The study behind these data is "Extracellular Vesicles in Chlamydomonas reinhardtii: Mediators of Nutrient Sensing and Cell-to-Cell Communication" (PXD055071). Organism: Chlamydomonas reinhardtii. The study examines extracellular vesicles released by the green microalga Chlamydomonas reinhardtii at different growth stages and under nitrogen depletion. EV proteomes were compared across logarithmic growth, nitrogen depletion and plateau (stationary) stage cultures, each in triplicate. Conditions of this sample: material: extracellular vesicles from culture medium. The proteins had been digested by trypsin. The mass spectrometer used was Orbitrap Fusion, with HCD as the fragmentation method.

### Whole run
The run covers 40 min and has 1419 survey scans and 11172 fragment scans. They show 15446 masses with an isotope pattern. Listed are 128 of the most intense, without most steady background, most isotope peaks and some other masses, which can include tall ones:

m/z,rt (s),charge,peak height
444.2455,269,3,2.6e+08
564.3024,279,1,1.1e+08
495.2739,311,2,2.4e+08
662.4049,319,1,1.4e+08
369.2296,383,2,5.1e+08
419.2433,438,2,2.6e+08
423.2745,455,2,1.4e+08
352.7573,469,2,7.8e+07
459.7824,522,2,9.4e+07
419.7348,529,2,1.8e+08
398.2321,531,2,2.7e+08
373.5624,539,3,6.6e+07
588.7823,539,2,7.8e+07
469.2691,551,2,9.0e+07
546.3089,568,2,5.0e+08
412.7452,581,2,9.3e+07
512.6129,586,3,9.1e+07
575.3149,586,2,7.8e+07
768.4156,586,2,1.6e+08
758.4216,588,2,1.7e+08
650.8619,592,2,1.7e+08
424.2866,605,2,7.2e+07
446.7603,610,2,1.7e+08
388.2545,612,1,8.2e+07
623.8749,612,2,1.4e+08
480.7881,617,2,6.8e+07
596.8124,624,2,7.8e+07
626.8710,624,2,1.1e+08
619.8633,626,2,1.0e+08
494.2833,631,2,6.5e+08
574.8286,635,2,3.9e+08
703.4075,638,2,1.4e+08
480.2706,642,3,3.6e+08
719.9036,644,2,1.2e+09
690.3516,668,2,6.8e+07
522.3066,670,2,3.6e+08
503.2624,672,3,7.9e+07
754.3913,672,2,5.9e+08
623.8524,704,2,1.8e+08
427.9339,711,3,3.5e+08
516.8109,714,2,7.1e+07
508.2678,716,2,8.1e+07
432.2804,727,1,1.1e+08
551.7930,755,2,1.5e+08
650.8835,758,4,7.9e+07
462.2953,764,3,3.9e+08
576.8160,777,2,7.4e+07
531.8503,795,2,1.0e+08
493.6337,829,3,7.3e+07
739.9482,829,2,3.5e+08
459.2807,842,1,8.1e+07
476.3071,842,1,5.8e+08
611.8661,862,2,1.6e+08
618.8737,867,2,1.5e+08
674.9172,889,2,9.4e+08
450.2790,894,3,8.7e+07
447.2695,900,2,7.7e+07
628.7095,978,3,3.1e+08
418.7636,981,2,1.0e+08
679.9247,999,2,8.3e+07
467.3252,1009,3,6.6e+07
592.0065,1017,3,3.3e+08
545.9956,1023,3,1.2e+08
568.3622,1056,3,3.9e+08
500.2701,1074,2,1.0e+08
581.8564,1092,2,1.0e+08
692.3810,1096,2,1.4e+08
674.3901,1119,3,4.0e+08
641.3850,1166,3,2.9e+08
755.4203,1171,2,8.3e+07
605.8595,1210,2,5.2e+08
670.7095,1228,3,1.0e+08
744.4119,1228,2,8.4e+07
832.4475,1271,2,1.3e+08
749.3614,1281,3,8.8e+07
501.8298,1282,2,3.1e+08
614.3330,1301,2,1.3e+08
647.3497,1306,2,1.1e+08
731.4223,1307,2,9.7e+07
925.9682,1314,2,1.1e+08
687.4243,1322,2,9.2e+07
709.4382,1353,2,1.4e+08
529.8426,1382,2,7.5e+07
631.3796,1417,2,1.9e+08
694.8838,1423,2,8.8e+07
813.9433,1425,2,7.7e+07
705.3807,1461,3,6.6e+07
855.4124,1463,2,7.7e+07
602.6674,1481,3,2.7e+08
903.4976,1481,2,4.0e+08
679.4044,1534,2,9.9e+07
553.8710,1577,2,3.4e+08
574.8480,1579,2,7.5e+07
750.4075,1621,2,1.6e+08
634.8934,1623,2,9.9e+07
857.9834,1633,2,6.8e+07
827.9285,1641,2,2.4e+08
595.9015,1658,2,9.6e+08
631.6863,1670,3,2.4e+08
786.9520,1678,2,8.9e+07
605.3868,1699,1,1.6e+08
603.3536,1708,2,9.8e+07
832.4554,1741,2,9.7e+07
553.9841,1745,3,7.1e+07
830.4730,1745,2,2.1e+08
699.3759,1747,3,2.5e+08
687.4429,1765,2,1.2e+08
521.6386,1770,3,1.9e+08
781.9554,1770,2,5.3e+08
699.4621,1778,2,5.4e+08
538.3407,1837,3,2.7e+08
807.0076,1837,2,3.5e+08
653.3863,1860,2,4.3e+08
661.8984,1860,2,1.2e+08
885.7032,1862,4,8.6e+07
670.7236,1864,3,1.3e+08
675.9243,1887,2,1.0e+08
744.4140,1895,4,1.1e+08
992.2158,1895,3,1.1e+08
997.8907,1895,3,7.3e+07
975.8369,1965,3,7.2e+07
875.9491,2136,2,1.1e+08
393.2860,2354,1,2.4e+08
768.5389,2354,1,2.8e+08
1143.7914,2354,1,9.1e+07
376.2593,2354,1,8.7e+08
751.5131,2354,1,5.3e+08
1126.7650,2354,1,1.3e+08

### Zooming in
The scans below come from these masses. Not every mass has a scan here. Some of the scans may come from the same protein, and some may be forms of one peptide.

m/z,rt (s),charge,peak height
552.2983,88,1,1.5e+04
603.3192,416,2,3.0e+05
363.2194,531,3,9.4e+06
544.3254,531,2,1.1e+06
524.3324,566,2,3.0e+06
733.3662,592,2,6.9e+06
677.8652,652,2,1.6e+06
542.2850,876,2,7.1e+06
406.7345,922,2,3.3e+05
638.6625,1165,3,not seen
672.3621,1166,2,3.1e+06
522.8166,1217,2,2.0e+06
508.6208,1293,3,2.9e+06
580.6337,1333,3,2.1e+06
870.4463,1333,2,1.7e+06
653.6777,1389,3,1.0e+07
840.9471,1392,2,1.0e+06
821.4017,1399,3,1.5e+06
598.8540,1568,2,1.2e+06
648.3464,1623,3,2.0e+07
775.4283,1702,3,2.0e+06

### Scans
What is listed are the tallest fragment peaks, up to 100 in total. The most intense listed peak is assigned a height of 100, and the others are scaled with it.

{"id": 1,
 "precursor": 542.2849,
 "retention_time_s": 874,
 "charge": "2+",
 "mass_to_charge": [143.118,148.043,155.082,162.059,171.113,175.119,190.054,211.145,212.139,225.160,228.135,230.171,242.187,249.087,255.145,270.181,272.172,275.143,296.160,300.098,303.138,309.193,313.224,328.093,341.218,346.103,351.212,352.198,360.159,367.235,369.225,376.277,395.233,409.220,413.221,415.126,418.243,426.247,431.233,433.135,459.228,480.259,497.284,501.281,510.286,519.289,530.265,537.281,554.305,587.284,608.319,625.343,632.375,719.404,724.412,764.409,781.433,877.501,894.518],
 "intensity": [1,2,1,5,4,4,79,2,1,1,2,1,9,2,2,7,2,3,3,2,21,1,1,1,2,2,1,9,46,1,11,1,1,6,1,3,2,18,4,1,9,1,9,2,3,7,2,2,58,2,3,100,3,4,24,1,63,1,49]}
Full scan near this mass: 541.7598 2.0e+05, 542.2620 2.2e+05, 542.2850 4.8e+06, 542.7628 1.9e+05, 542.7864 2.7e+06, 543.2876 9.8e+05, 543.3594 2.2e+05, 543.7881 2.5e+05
Assignments: 175.119 y1, 272.172 y2, 369.225 y3, 426.247 y4, 497.284 y5, 554.305 y6, 625.343 y7, 724.412 y8, 781.433 y9, 894.518 y10, 190.054 b1, 303.138 b2, 360.159 b3, 459.228 b4, 530.265 b5, 587.284 b6, 255.145 y2-NH3, 351.212 y3-H2O, 352.198 y3-NH3, 409.220 y4-NH3, 480.259 y5-NH3, 537.281 y6-NH3, 608.319 y7-NH3, 764.409 y9-NH3, 296.160 b3-CH4SO, 162.059 a1, 275.143 a2, 431.233 a4, 510.286 p-CH4SO++, 143.118 int. LG-CO, 155.082 int. GP, 171.113 int. LG, 228.135 int. GVA, 270.181 int. LGV, 341.218 int. LGVA
Proposed peptide: (+42.01)-M(+15.99)LGVAGAGPPR
P(correct): 99%

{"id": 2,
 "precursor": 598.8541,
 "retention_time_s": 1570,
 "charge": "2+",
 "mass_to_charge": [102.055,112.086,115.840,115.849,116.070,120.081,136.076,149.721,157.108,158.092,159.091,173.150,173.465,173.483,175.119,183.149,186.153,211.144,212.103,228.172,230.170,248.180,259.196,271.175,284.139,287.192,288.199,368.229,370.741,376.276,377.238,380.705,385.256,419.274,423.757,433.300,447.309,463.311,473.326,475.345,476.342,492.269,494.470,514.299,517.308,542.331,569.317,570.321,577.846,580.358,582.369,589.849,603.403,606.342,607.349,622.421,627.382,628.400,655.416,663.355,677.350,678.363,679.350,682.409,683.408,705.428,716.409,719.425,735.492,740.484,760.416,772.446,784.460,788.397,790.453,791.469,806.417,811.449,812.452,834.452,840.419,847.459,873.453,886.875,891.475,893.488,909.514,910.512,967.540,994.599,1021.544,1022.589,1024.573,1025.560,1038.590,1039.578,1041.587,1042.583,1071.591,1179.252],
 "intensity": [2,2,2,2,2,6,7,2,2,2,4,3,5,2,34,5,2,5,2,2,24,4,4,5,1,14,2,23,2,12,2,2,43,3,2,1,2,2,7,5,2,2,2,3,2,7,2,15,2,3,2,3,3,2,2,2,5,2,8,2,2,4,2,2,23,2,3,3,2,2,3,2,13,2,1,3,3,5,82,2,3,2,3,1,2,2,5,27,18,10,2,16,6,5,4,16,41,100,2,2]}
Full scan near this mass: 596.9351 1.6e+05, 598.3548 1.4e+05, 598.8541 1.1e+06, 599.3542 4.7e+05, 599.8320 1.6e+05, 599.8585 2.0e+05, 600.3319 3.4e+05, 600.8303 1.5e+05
Assignments: 175.119 y1, 385.256 y3, 514.299 y4, 627.382 y5, 910.512 y7, 287.192 b1, 570.321 b3, 683.408 b4, 812.452 b5, 1022.589 b7, 157.108 y1-H2O, 158.092 y1-NH3, 271.175 y2-NH3, 368.229 y3-NH3, 893.488 y7-NH3, 259.196 a1, 542.331 a3, 655.416 a4, 784.460 a5, 994.599 a7, 589.849 p-H2O++, 183.149 int. PL-CO, 211.144 int. PL, 284.139 int. PW, 102.055 Imm-E, 112.086 Imm-R-NH3, 159.091 Imm-W, 230.170 tag ion
Proposed peptide: (+229.16)-GPWLEPLR
P(correct): 99%

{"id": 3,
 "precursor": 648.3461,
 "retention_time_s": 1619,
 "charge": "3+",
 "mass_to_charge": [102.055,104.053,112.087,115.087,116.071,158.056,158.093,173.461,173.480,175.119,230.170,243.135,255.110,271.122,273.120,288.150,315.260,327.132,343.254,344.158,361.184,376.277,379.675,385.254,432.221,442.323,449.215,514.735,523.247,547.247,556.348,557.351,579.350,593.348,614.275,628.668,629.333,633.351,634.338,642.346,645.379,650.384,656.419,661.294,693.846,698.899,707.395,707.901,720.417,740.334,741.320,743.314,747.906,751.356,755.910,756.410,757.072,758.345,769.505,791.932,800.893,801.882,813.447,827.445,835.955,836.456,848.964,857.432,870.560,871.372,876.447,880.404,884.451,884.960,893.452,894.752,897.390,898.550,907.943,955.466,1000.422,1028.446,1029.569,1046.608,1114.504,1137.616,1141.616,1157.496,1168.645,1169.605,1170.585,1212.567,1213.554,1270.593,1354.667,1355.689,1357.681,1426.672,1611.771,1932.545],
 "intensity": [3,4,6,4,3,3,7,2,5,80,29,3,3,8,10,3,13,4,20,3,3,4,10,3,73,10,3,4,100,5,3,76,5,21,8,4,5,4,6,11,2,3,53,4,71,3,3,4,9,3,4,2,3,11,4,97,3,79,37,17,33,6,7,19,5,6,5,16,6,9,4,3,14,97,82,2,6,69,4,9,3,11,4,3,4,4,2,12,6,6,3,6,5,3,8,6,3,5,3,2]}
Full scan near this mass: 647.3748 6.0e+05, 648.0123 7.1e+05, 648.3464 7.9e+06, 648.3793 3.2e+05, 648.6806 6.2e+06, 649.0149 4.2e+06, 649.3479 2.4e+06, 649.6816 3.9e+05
Assignments: 175.119 y1, 361.184 y3, 432.221 y4, 547.247 y5, 661.294 y6, 758.345 y7, 379.675 y7++, 523.247 y9++, 693.846 y12++, 751.356 y13++, 800.893 y14++, 343.254 b1, 442.323 b2, 557.351 b3, 656.419 b4, 769.505 b5, 898.550 b6, 593.348 b8++, 698.899 b10++, 756.410 b11++, 791.932 b12++, 827.445 b13++, 884.960 b14++, 158.093 y1-NH3, 273.120 y2-NH3, 344.158 y3-NH3, 740.334 y7-H2O, 741.320 y7-NH3, 449.215 y8-NH3++, 514.735 y9-NH3++, 1157.496 y10-NH3, 1270.593 y11-NH3, 876.447 b14-NH3++, 315.260 a1, 642.346 p-H2O+++, 243.135 int. LE, 288.150 int. MR, 327.132 int. PND, 102.055 Imm-E, 104.053 Imm-M, 112.087 Imm-R-NH3, 230.170 tag ion
Proposed peptide: (+229.16)-IVDVLEMRPNDAADR
P(correct): 99%

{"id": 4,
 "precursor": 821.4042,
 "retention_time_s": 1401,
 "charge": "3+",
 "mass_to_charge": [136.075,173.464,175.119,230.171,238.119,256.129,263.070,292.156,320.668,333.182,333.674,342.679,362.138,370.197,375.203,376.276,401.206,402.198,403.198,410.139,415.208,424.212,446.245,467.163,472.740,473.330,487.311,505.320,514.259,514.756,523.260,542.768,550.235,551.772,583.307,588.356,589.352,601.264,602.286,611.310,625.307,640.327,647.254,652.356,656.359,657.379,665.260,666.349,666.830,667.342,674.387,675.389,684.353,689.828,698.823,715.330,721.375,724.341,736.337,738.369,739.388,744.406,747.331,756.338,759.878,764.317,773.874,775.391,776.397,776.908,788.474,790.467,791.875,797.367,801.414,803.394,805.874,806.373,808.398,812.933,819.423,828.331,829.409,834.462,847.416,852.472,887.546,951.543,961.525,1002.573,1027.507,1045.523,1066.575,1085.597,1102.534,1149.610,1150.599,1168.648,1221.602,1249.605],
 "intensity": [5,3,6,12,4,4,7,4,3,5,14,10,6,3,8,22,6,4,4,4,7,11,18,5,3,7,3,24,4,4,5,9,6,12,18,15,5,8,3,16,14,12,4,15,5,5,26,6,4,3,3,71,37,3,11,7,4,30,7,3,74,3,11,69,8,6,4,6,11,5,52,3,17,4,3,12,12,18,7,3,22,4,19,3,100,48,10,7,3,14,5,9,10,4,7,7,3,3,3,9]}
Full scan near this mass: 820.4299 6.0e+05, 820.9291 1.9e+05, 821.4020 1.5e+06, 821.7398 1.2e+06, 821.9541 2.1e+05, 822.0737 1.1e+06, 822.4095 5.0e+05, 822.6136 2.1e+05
Assignments: 376.276 y1, 505.320 y2, 652.356 y3, 739.388 y4, 370.197 y4++, 852.472 y5, 951.543 y6, 1066.575 y7, 759.878 y11++, 808.398 y12++, 446.245 b2, 583.307 b3, 292.156 b3++, 684.353 b4, 342.679 b4++, 847.416 b5, 424.212 b5++, 472.740 b6++, 1045.523 b7, 523.260 b7++, 1102.534 b8, 551.772 b8++, 1249.605 b9, 625.307 b9++, 698.823 b10++, 756.338 b11++, 805.874 b12++, 487.311 y2-H2O, 588.356 y3-CH4SO, 675.389 y4-CH4SO, 721.375 y4-H2O, 788.474 y5-CH4SO, 834.462 y5-H2O, 887.546 y6-CH4SO, 1002.573 y7-CH4SO, 1149.610 y8-CH4SO, 776.397 y12-CH4SO++, 666.349 b4-H2O, 333.674 b4-H2O++, 829.409 b5-H2O, 415.208 b5-H2O++, 1027.507 b7-H2O, 514.259 b7-H2O++, 542.768 b8-H2O++, 747.331 b11-H2O++, 656.359 a4, 819.423 a5, 238.119 int. PTG-H2O, 256.129 int. PTG, 263.070 int. M(+15.99)D, 362.138 int. M(+15.99)DV, 403.198 int. PTGF, 410.139 int. FM(+15.99)D, 467.163 int. GFM(+15.99)D, 550.235 int. PTGFM(+15.99), 665.260 int. PTGFM(+15.99)D, 136.075 Imm-Y, 230.171 tag ion, 514.756 b7-H2O++ isotope, 806.373 b12++ isotope
Proposed peptide: (+229.16)-TDHTYPTGFM(+15.99)DVISM(+15.99)EK(+229.16)
P(correct): 99%

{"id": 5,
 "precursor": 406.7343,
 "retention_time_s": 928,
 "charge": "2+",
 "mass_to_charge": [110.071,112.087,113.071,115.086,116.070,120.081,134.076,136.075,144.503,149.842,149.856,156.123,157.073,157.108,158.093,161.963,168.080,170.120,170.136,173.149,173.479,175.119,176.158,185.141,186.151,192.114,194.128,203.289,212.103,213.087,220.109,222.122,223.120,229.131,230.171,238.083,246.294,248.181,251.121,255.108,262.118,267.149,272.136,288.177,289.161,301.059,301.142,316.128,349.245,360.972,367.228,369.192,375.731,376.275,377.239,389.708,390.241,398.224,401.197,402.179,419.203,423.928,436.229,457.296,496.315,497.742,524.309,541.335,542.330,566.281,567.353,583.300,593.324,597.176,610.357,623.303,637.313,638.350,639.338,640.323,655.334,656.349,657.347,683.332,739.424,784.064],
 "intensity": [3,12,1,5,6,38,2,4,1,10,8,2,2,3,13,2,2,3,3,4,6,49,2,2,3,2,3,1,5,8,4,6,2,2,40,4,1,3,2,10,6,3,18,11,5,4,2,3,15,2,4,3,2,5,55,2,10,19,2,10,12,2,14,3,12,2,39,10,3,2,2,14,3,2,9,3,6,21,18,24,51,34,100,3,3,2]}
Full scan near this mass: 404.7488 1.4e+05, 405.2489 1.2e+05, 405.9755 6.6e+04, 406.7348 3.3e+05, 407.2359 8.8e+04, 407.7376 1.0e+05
Assignments: none made
Proposed peptide: unassigned

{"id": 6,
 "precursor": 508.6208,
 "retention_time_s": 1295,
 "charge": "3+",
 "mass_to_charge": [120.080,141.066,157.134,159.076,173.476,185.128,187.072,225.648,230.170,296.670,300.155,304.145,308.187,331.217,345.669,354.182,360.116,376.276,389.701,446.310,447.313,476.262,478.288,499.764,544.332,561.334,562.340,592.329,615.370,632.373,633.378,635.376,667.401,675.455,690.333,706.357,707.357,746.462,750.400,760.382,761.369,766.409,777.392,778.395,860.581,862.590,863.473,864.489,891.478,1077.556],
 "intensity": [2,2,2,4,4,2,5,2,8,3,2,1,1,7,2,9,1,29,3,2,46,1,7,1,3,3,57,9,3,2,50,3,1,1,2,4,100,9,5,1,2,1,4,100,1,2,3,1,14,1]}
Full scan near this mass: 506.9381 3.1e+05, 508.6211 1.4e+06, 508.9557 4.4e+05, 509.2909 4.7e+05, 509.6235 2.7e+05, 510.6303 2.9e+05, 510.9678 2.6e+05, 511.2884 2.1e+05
Assignments: 376.276 y1, 447.313 y2, 562.340 y3, 633.378 y4, 746.462 y5, 331.217 b1, 478.288 b2, 592.329 b3, 707.357 b4, 778.395 b5, 891.478 b6, 544.332 y3-H2O, 615.370 y4-H2O, 308.187 y4-H2O++, 690.333 b4-NH3, 760.382 b5-H2O, 761.369 b5-NH3, 750.400 a5, 157.134 int. AL-CO, 159.076 int. DA-CO, 185.128 int. AL, 187.072 int. DA, 300.155 int. DAL, 120.080 Imm-F, 230.170 tag ion
Proposed peptide: (+229.16)-TFNDALADAK(+229.16)
P(correct): 99%

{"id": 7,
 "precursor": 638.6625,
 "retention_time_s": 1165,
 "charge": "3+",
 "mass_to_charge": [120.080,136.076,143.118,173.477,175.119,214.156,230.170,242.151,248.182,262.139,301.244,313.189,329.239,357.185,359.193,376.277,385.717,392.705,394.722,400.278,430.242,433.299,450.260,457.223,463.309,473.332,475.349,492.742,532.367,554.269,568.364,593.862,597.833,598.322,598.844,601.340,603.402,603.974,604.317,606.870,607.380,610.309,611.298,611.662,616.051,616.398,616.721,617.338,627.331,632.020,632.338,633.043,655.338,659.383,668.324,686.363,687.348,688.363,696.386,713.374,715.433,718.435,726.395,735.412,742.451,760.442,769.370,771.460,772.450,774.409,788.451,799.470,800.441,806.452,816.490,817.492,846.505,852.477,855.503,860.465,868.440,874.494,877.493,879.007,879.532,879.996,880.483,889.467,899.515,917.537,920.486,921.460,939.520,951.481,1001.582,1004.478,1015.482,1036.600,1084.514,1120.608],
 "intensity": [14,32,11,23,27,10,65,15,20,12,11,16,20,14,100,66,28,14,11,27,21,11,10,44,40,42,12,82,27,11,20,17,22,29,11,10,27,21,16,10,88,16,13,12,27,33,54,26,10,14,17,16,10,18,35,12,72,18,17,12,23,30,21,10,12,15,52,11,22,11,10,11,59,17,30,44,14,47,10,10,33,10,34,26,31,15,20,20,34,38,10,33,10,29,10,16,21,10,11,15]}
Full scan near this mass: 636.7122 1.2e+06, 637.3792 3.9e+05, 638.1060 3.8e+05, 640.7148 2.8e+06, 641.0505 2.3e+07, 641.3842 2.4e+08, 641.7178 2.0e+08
Assignments: 175.119 y1, 554.269 y5, 611.298 y6, 668.324 y7, 769.370 y8, 868.440 y9, 1015.482 y10, 687.348 b5, 800.441 b6, 899.515 b7, 951.481 y10-CH4SO, 230.170 tag ion
Proposed peptide: (+229.16)-N(+0.98)DVGALVM(+15.99)VTGGHNAGR
P(correct): 85%

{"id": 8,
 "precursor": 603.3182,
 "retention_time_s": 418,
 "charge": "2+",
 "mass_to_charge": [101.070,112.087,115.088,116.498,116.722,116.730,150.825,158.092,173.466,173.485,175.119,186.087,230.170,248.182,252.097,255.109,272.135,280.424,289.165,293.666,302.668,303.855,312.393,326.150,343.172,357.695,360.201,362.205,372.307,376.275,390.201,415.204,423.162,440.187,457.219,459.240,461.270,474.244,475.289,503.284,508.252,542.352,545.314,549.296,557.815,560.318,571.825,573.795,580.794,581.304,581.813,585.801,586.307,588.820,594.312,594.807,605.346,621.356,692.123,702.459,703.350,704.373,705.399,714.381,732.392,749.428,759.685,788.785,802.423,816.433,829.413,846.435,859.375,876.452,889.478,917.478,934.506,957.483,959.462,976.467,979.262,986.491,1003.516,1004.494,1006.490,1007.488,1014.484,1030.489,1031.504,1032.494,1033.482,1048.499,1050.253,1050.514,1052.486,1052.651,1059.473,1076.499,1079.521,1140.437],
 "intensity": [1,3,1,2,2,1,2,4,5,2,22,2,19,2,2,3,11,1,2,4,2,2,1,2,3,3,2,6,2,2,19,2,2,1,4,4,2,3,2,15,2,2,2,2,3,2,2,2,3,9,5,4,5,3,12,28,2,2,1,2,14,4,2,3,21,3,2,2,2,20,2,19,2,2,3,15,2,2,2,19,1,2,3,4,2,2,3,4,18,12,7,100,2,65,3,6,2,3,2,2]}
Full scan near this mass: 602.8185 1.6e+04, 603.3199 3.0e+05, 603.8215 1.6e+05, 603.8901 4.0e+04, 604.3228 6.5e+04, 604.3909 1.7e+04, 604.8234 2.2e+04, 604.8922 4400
Assignments: 175.119 y1, 289.165 y2, 360.201 y3, 474.244 y4, 703.350 y6, 816.433 y7, 390.201 b1, 503.284 b2, 732.392 b4, 846.435 b5, 917.478 b6, 1031.504 b7, 158.092 y1-NH3, 272.135 y2-NH3, 343.172 y3-NH3, 457.219 y4-NH3, 714.381 b4-H2O, 829.413 b5-NH3, 1014.484 b7-NH3, 362.205 a1, 475.289 a2, 889.478 a6, 1003.516 a7, 594.312 p-H2O++, 594.807 p-NH3++, 101.070 Imm-Q, 112.087 Imm-R-NH3, 230.170 tag ion
Proposed peptide: (+229.16)-C(+57.02)LTQNANR
P(correct): 99%

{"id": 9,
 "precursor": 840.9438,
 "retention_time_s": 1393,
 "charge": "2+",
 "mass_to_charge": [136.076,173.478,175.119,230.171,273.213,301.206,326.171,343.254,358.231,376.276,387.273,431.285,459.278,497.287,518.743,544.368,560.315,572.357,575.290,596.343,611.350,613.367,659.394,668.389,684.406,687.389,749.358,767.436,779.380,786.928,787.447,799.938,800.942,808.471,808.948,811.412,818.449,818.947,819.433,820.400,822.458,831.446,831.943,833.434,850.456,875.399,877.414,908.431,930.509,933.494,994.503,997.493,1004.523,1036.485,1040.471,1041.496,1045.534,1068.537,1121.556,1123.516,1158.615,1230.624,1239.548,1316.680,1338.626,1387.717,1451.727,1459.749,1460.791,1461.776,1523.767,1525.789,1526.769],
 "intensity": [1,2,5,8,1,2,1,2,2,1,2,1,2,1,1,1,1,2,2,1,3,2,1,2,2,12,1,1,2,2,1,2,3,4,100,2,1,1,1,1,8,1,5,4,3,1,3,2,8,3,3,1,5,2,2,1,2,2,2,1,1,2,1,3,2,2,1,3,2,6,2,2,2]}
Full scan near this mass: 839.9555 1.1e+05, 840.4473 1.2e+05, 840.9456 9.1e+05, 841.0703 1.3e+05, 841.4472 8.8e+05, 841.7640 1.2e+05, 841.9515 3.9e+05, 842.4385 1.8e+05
Assignments: 175.119 y1, 387.273 y3, 613.367 y5, 684.406 y6, 831.446 y7, 994.503 y8, 301.206 b1, 358.231 b2, 459.278 b3, 572.357 b4, 687.389 b5, 850.456 b6, 997.493 b7, 1068.537 b8, 596.343 y5-NH3, 930.509 y8-CH4SO, 1045.534 y9-CH4SO, 1158.615 y10-CH4SO, 933.494 b7-CH4SO, 1004.523 b8-CH4SO, 1230.624 b10-CH4SO, 273.213 a1, 431.285 a3, 544.368 a4, 659.394 a5, 822.458 a6, 808.948 p-CH4SO++, 831.943 p-H2O++, 136.076 Imm-Y, 230.171 tag ion
Proposed peptide: (+229.16)-AGTLDYM(+15.99)APEVLR
P(correct): 99%

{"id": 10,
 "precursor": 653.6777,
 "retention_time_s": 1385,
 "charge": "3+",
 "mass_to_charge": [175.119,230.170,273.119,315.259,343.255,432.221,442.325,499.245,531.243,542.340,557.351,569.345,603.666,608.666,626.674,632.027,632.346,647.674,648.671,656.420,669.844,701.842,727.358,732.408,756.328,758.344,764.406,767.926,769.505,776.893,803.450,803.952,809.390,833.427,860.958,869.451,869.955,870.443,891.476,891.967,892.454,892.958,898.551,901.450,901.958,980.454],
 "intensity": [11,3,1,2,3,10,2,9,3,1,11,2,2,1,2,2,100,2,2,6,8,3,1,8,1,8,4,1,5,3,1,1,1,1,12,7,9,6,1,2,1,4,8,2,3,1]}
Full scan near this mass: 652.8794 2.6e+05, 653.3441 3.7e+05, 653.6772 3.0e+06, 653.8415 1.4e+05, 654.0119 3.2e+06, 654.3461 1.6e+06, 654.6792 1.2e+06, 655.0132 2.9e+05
Compared with scan 3, this peptide measures about 15.99 Da heavier. Shared peaks include that scan's b2, b3, b4, b5, b6, y1, y4 and y7. Moved by the same mass, divided by the ion's charge: scan 3's b11++ to 764.406, b14++ to 892.958, y9++ to 531.243, y12++ to 701.842.
Assignments: 175.119 y1, 432.221 y4, 758.344 y7, 531.243 y9++, 701.842 y12++, 343.255 b1, 442.325 b2, 557.351 b3, 656.420 b4, 769.505 b5, 898.551 b6, 764.406 b11++, 892.958 b14++, 273.119 y2-NH3, 499.245 y9-CH4SO++, 669.844 y12-CH4SO++, 315.259 a1, 632.346 p-CH4SO+++, 647.674 p-H2O+++, 230.170 tag ion
Proposed peptide: (+229.16)-IVDVLEM(+15.99)RPNDAADR
P(correct): 99%

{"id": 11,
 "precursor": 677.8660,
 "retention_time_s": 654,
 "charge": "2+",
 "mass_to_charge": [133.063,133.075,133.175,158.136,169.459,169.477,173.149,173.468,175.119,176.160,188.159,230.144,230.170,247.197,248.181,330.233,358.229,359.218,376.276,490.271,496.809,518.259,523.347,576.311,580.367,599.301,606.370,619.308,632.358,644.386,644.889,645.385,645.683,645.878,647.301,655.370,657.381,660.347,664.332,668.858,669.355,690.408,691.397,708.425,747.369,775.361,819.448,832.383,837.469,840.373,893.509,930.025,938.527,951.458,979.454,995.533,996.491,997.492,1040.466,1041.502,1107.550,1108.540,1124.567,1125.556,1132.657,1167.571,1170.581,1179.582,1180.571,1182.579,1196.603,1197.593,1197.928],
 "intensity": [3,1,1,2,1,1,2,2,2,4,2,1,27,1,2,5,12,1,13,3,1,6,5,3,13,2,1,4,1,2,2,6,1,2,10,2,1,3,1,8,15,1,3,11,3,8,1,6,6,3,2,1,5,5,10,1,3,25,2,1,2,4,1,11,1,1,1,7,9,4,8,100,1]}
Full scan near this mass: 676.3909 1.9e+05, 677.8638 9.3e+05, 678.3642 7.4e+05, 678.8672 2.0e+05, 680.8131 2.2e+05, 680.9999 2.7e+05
Assignments: 376.276 y1, 523.347 y2, 580.367 y3, 708.425 y4, 837.469 y5, 997.492 y6, 358.229 b1, 518.259 b2, 647.301 b3, 775.361 b4, 832.383 b5, 979.454 b6, 691.397 y4-NH3, 819.448 y5-H2O, 330.233 a1, 490.271 a2, 619.308 a3, 747.369 a4, 951.458 a6, 668.858 p-H2O++, 669.355 p-NH3++, 230.170 tag ion
Proposed peptide: (+229.16)-QC(+57.02)EQGFK(+229.16)
P(correct): 99%

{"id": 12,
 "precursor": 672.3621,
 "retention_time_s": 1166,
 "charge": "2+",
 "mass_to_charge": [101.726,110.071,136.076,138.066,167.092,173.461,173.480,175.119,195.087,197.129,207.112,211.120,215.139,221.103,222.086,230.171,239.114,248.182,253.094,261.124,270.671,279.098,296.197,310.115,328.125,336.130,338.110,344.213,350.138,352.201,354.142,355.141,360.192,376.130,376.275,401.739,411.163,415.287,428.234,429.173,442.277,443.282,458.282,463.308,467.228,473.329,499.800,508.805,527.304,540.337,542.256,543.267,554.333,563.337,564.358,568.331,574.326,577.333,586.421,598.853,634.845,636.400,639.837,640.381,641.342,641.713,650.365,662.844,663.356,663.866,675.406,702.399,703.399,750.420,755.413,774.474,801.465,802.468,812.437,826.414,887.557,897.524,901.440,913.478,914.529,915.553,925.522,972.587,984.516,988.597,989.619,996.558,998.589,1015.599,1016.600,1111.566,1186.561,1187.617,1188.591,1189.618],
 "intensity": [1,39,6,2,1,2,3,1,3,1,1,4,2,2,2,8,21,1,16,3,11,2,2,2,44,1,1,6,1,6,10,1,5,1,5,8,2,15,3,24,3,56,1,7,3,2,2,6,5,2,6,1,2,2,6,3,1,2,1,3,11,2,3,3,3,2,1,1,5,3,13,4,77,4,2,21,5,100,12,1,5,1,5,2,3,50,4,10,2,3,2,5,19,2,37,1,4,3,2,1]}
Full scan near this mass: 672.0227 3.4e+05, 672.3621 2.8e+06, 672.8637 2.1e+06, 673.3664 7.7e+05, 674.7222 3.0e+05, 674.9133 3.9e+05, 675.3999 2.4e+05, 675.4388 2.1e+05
Assignments: 328.125 y3, 429.173 y4, 542.256 y5, 901.440 y8, 344.213 b2, 443.282 b3, 540.337 b4, 703.399 b5, 802.468 b6, 915.553 b7, 1016.600 b8, 577.333 b9++, 634.845 b10++, 310.115 y3-H2O, 411.163 y4-H2O, 998.589 b8-H2O, 568.331 b9-H2O++, 415.287 a3, 675.406 a5, 774.474 a6, 887.557 a7, 663.356 p-H2O++, 197.129 int. VP, 211.120 int. TH-CO, 215.139 int. IT, 221.103 int. TH-H2O, 239.114 int. TH, 253.094 int. HD, 261.124 int. PY, 336.130 int. THD-H2O, 352.201 int. ITH, 354.142 int. THD, 360.192 int. VPY, 467.228 int. ITHD, 574.326 int. PYVIT, 110.071 Imm-H, 136.076 Imm-Y, 230.171 tag ion
Proposed peptide: (+229.16)-GGVPYVITHDG
P(correct): 99%

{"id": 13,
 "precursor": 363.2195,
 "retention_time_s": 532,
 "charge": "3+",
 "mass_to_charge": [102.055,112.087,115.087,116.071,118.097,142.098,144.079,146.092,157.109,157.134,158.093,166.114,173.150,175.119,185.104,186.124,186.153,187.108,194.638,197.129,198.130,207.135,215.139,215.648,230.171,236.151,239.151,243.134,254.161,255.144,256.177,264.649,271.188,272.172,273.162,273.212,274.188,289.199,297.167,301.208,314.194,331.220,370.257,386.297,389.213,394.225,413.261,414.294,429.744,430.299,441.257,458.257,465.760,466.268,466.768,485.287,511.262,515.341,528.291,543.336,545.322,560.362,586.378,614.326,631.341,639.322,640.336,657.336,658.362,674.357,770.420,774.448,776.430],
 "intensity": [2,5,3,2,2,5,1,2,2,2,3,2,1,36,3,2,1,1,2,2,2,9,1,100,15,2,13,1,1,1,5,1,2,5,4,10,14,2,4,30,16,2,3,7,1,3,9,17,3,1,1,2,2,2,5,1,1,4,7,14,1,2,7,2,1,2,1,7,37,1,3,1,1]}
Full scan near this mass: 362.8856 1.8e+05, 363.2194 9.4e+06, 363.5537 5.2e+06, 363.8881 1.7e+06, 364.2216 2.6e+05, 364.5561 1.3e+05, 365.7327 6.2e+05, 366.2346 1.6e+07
Assignments: 175.119 y1, 331.220 y2, 166.114 y2++, 215.648 y3++, 545.322 y4, 273.162 y4++, 674.357 y5, 394.225 y6++, 301.208 b1, 414.294 b2, 543.336 b3, 658.362 b4, 157.109 y1-H2O, 158.093 y1-NH3, 314.194 y2-NH3, 413.261 y3-NH3, 207.135 y3-NH3++, 528.291 y4-NH3, 264.649 y4-NH3++, 657.336 y5-NH3, 770.420 y6-NH3, 273.212 a1, 386.297 a2, 515.341 a3, 215.139 int. LE-CO, 243.134 int. LE, 256.177 int. VR, 102.055 Imm-E, 112.087 Imm-R-NH3, 230.171 tag ion
Proposed peptide: (+229.16)-ALEDVRR
P(correct): 99%

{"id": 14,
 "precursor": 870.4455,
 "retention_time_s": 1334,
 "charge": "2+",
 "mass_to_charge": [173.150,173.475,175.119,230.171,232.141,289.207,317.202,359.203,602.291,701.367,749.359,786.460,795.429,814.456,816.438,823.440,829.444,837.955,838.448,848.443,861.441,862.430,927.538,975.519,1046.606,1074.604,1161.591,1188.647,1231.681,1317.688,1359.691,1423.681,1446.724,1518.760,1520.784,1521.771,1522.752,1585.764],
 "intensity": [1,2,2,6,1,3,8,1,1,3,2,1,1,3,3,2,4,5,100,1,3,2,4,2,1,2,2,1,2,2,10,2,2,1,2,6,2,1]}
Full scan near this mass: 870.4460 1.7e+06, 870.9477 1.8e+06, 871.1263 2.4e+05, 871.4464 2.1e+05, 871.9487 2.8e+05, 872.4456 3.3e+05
Assignments: 175.119 y1, 1423.681 y13, 317.202 b1, 701.367 b5, 814.456 b6, 927.538 b7, 1074.604 b8, 1188.647 b10, 1317.688 b11, 359.203 y3-CH4SO, 602.291 y6-CH4SO, 749.359 y7-CH4SO, 975.519 y9-CH4SO, 1161.591 y11-CH4SO, 1359.691 y13-CH4SO, 289.207 a1, 786.460 a6, 1046.606 a8, 838.448 p-CH4SO++, 861.441 p-H2O++, 230.171 tag ion
Proposed peptide: (+229.16)-SPTGEIIFGGETM(+15.99)R
P(correct): 99%

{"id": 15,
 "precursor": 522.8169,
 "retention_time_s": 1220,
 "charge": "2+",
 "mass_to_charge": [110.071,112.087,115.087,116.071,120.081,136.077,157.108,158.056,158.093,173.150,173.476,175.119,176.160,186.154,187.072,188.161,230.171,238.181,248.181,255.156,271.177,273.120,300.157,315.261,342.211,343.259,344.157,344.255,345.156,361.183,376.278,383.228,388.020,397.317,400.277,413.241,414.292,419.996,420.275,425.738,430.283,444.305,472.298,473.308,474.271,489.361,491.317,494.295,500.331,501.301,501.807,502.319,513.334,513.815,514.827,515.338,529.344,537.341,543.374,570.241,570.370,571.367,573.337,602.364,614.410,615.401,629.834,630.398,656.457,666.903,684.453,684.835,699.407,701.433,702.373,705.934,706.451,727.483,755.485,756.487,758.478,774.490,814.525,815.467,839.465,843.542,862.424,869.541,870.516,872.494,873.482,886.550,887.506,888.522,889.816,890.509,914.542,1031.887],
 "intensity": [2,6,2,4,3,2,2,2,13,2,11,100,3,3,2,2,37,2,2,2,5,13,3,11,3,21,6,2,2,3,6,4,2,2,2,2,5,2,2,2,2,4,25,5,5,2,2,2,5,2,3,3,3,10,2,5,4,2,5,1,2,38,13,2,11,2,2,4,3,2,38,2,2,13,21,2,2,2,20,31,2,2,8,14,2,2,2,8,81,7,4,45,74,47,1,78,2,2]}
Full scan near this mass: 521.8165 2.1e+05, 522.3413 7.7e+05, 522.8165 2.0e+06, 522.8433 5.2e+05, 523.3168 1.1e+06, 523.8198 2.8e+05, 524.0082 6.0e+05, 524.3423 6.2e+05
Assignments: 175.119 y1, 361.183 y3, 474.271 y4, 573.337 y5, 702.373 y6, 343.259 b1, 472.298 b2, 571.367 b3, 684.453 b4, 755.485 b5, 870.516 b6, 157.108 y1-H2O, 158.093 y1-NH3, 273.120 y2-NH3, 344.157 y3-NH3, 315.261 a1, 444.305 a2, 543.374 a3, 656.457 a4, 513.815 p-H2O++, 187.072 int. AD, 300.157 int. LAD, 413.241 int. EVLA, 112.087 Imm-R-NH3, 230.171 tag ion
Proposed peptide: (+229.16)-LEVLADR
P(correct): 98%

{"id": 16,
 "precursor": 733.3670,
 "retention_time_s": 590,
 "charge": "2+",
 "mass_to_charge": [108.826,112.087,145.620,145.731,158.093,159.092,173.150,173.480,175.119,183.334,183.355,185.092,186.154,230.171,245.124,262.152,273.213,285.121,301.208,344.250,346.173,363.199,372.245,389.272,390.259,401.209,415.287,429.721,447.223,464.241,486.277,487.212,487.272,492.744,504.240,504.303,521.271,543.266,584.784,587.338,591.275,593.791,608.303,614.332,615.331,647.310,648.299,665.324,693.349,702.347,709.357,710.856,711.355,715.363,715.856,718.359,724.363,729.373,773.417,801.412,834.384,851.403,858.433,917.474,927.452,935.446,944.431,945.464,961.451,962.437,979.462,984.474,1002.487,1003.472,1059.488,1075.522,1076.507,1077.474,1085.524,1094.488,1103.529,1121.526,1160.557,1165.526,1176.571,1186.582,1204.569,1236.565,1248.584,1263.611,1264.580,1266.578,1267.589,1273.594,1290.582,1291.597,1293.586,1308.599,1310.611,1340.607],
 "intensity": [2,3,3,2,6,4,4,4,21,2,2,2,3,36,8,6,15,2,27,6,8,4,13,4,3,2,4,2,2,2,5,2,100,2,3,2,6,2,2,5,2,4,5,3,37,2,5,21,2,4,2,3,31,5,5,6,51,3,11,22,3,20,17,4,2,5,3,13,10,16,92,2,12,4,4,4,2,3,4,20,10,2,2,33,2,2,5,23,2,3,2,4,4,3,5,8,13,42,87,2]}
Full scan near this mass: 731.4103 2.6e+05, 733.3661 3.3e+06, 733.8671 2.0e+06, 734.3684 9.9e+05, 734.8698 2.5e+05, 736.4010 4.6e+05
Assignments: 175.119 y1, 262.152 y2, 363.199 y3, 521.271 y5, 608.303 y6, 665.324 y7, 851.403 y8, 979.462 y9, 1094.488 y10, 1165.526 y11, 301.208 b1, 372.245 b2, 487.272 b3, 615.331 b4, 801.412 b5, 858.433 b6, 945.464 b7, 1002.487 b8, 1103.529 b9, 158.093 y1-NH3, 245.124 y2-NH3, 346.173 y3-NH3, 447.223 y4-NH3, 504.240 y5-NH3, 591.275 y6-NH3, 647.310 y7-H2O, 648.299 y7-NH3, 834.384 y8-NH3, 961.451 y9-H2O, 962.437 y9-NH3, 927.452 b7-H2O, 984.474 b8-H2O, 1085.524 b9-H2O, 1186.582 b10-H2O, 1273.594 b11-H2O, 273.213 a1, 344.250 a2, 587.338 a4, 773.417 a5, 917.474 a7, 724.363 p-H2O++, 112.087 Imm-R-NH3, 159.092 Imm-W, 230.171 tag ion
Proposed peptide: (+229.16)-AADQWGSGTTSR
P(correct): 99%

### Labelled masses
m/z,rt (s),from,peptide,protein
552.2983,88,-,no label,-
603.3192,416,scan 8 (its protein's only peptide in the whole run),(+229.16)-C(+57.02)LTQNANR,non-specific serine/threonine protein kinase (Q6UPR2) (rests on one peptide)
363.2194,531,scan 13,(+229.16)-ALEDVRR,Uncharacterized protein (A8J4D6)
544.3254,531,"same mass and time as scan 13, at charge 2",(+229.16)-ALEDVRR,Uncharacterized protein (A8J4D6)
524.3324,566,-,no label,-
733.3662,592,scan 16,(+229.16)-AADQWGSGTTSR,Uncharacterized protein (A8J4D6)
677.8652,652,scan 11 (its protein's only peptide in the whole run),(+229.16)-QC(+57.02)EQGFK(+229.16),C2H2-type domain-containing protein (A8J2L0) (rests on one peptide)
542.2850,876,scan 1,(+42.01)-M(+15.99)LGVAGAGPPR,Uncharacterized protein (A8J4D6)
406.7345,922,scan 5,no label,-
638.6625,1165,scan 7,(+229.16)-N(+0.98)DVGALVM(+15.99)VTGGHNAGR,40S ribosomal protein S4 (A8IMP6)
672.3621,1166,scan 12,(+229.16)-GGVPYVITHDG,40S ribosomal protein S4 (A8IMP6)
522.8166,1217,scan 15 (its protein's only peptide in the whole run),(+229.16)-LEVLADR,Pherophorin domain-containing protein (A0A2K3D850) (rests on one peptide)
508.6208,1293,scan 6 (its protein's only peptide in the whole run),(+229.16)-TFNDALADAK(+229.16),"Phosphoglycerate kinase, chloroplastic (P41758) (rests on one peptide)"
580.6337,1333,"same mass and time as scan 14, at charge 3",(+229.16)-SPTGEIIFGGETM(+15.99)R,psbC
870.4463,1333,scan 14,(+229.16)-SPTGEIIFGGETM(+15.99)R,psbC
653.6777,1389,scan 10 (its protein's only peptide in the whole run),(+229.16)-IVDVLEM(+15.99)RPNDAADR,CAH1 (rests on one peptide)
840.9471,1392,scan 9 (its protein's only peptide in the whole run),(+229.16)-AGTLDYM(+15.99)APEVLR,Protein kinase domain-containing protein (A0A2K3E377) (rests on one peptide)
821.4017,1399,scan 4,(+229.16)-TDHTYPTGFM(+15.99)DVISM(+15.99)EK(+229.16),40S ribosomal protein S4 (A8IMP6)
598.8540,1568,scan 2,(+229.16)-GPWLEPLR,psbC
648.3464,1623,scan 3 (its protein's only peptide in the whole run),(+229.16)-IVDVLEMRPNDAADR,CAH1 (rests on one peptide)
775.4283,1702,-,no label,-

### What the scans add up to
- Scans 1, 13 and 16: 3 peptides of Uncharacterized protein (CHLRE_08g362550v5, A8J4D6). These scans cover residues 1-11, 86-97 and 198-204 of its 342 residues.
- Scans 2 and 14: 2 peptides of Photosystem II CP43 reaction center protein (psbC, P10898). These scans cover residues 332-345 and 351-358 of its 461 residues.
- Scans 4, 7 and 12: 3 peptides of 40S ribosomal protein S4 (CHLRE_06g308250v5, A8IMP6). These scans cover residues 78-94, 134-144 and 175-191 of its 261 residues.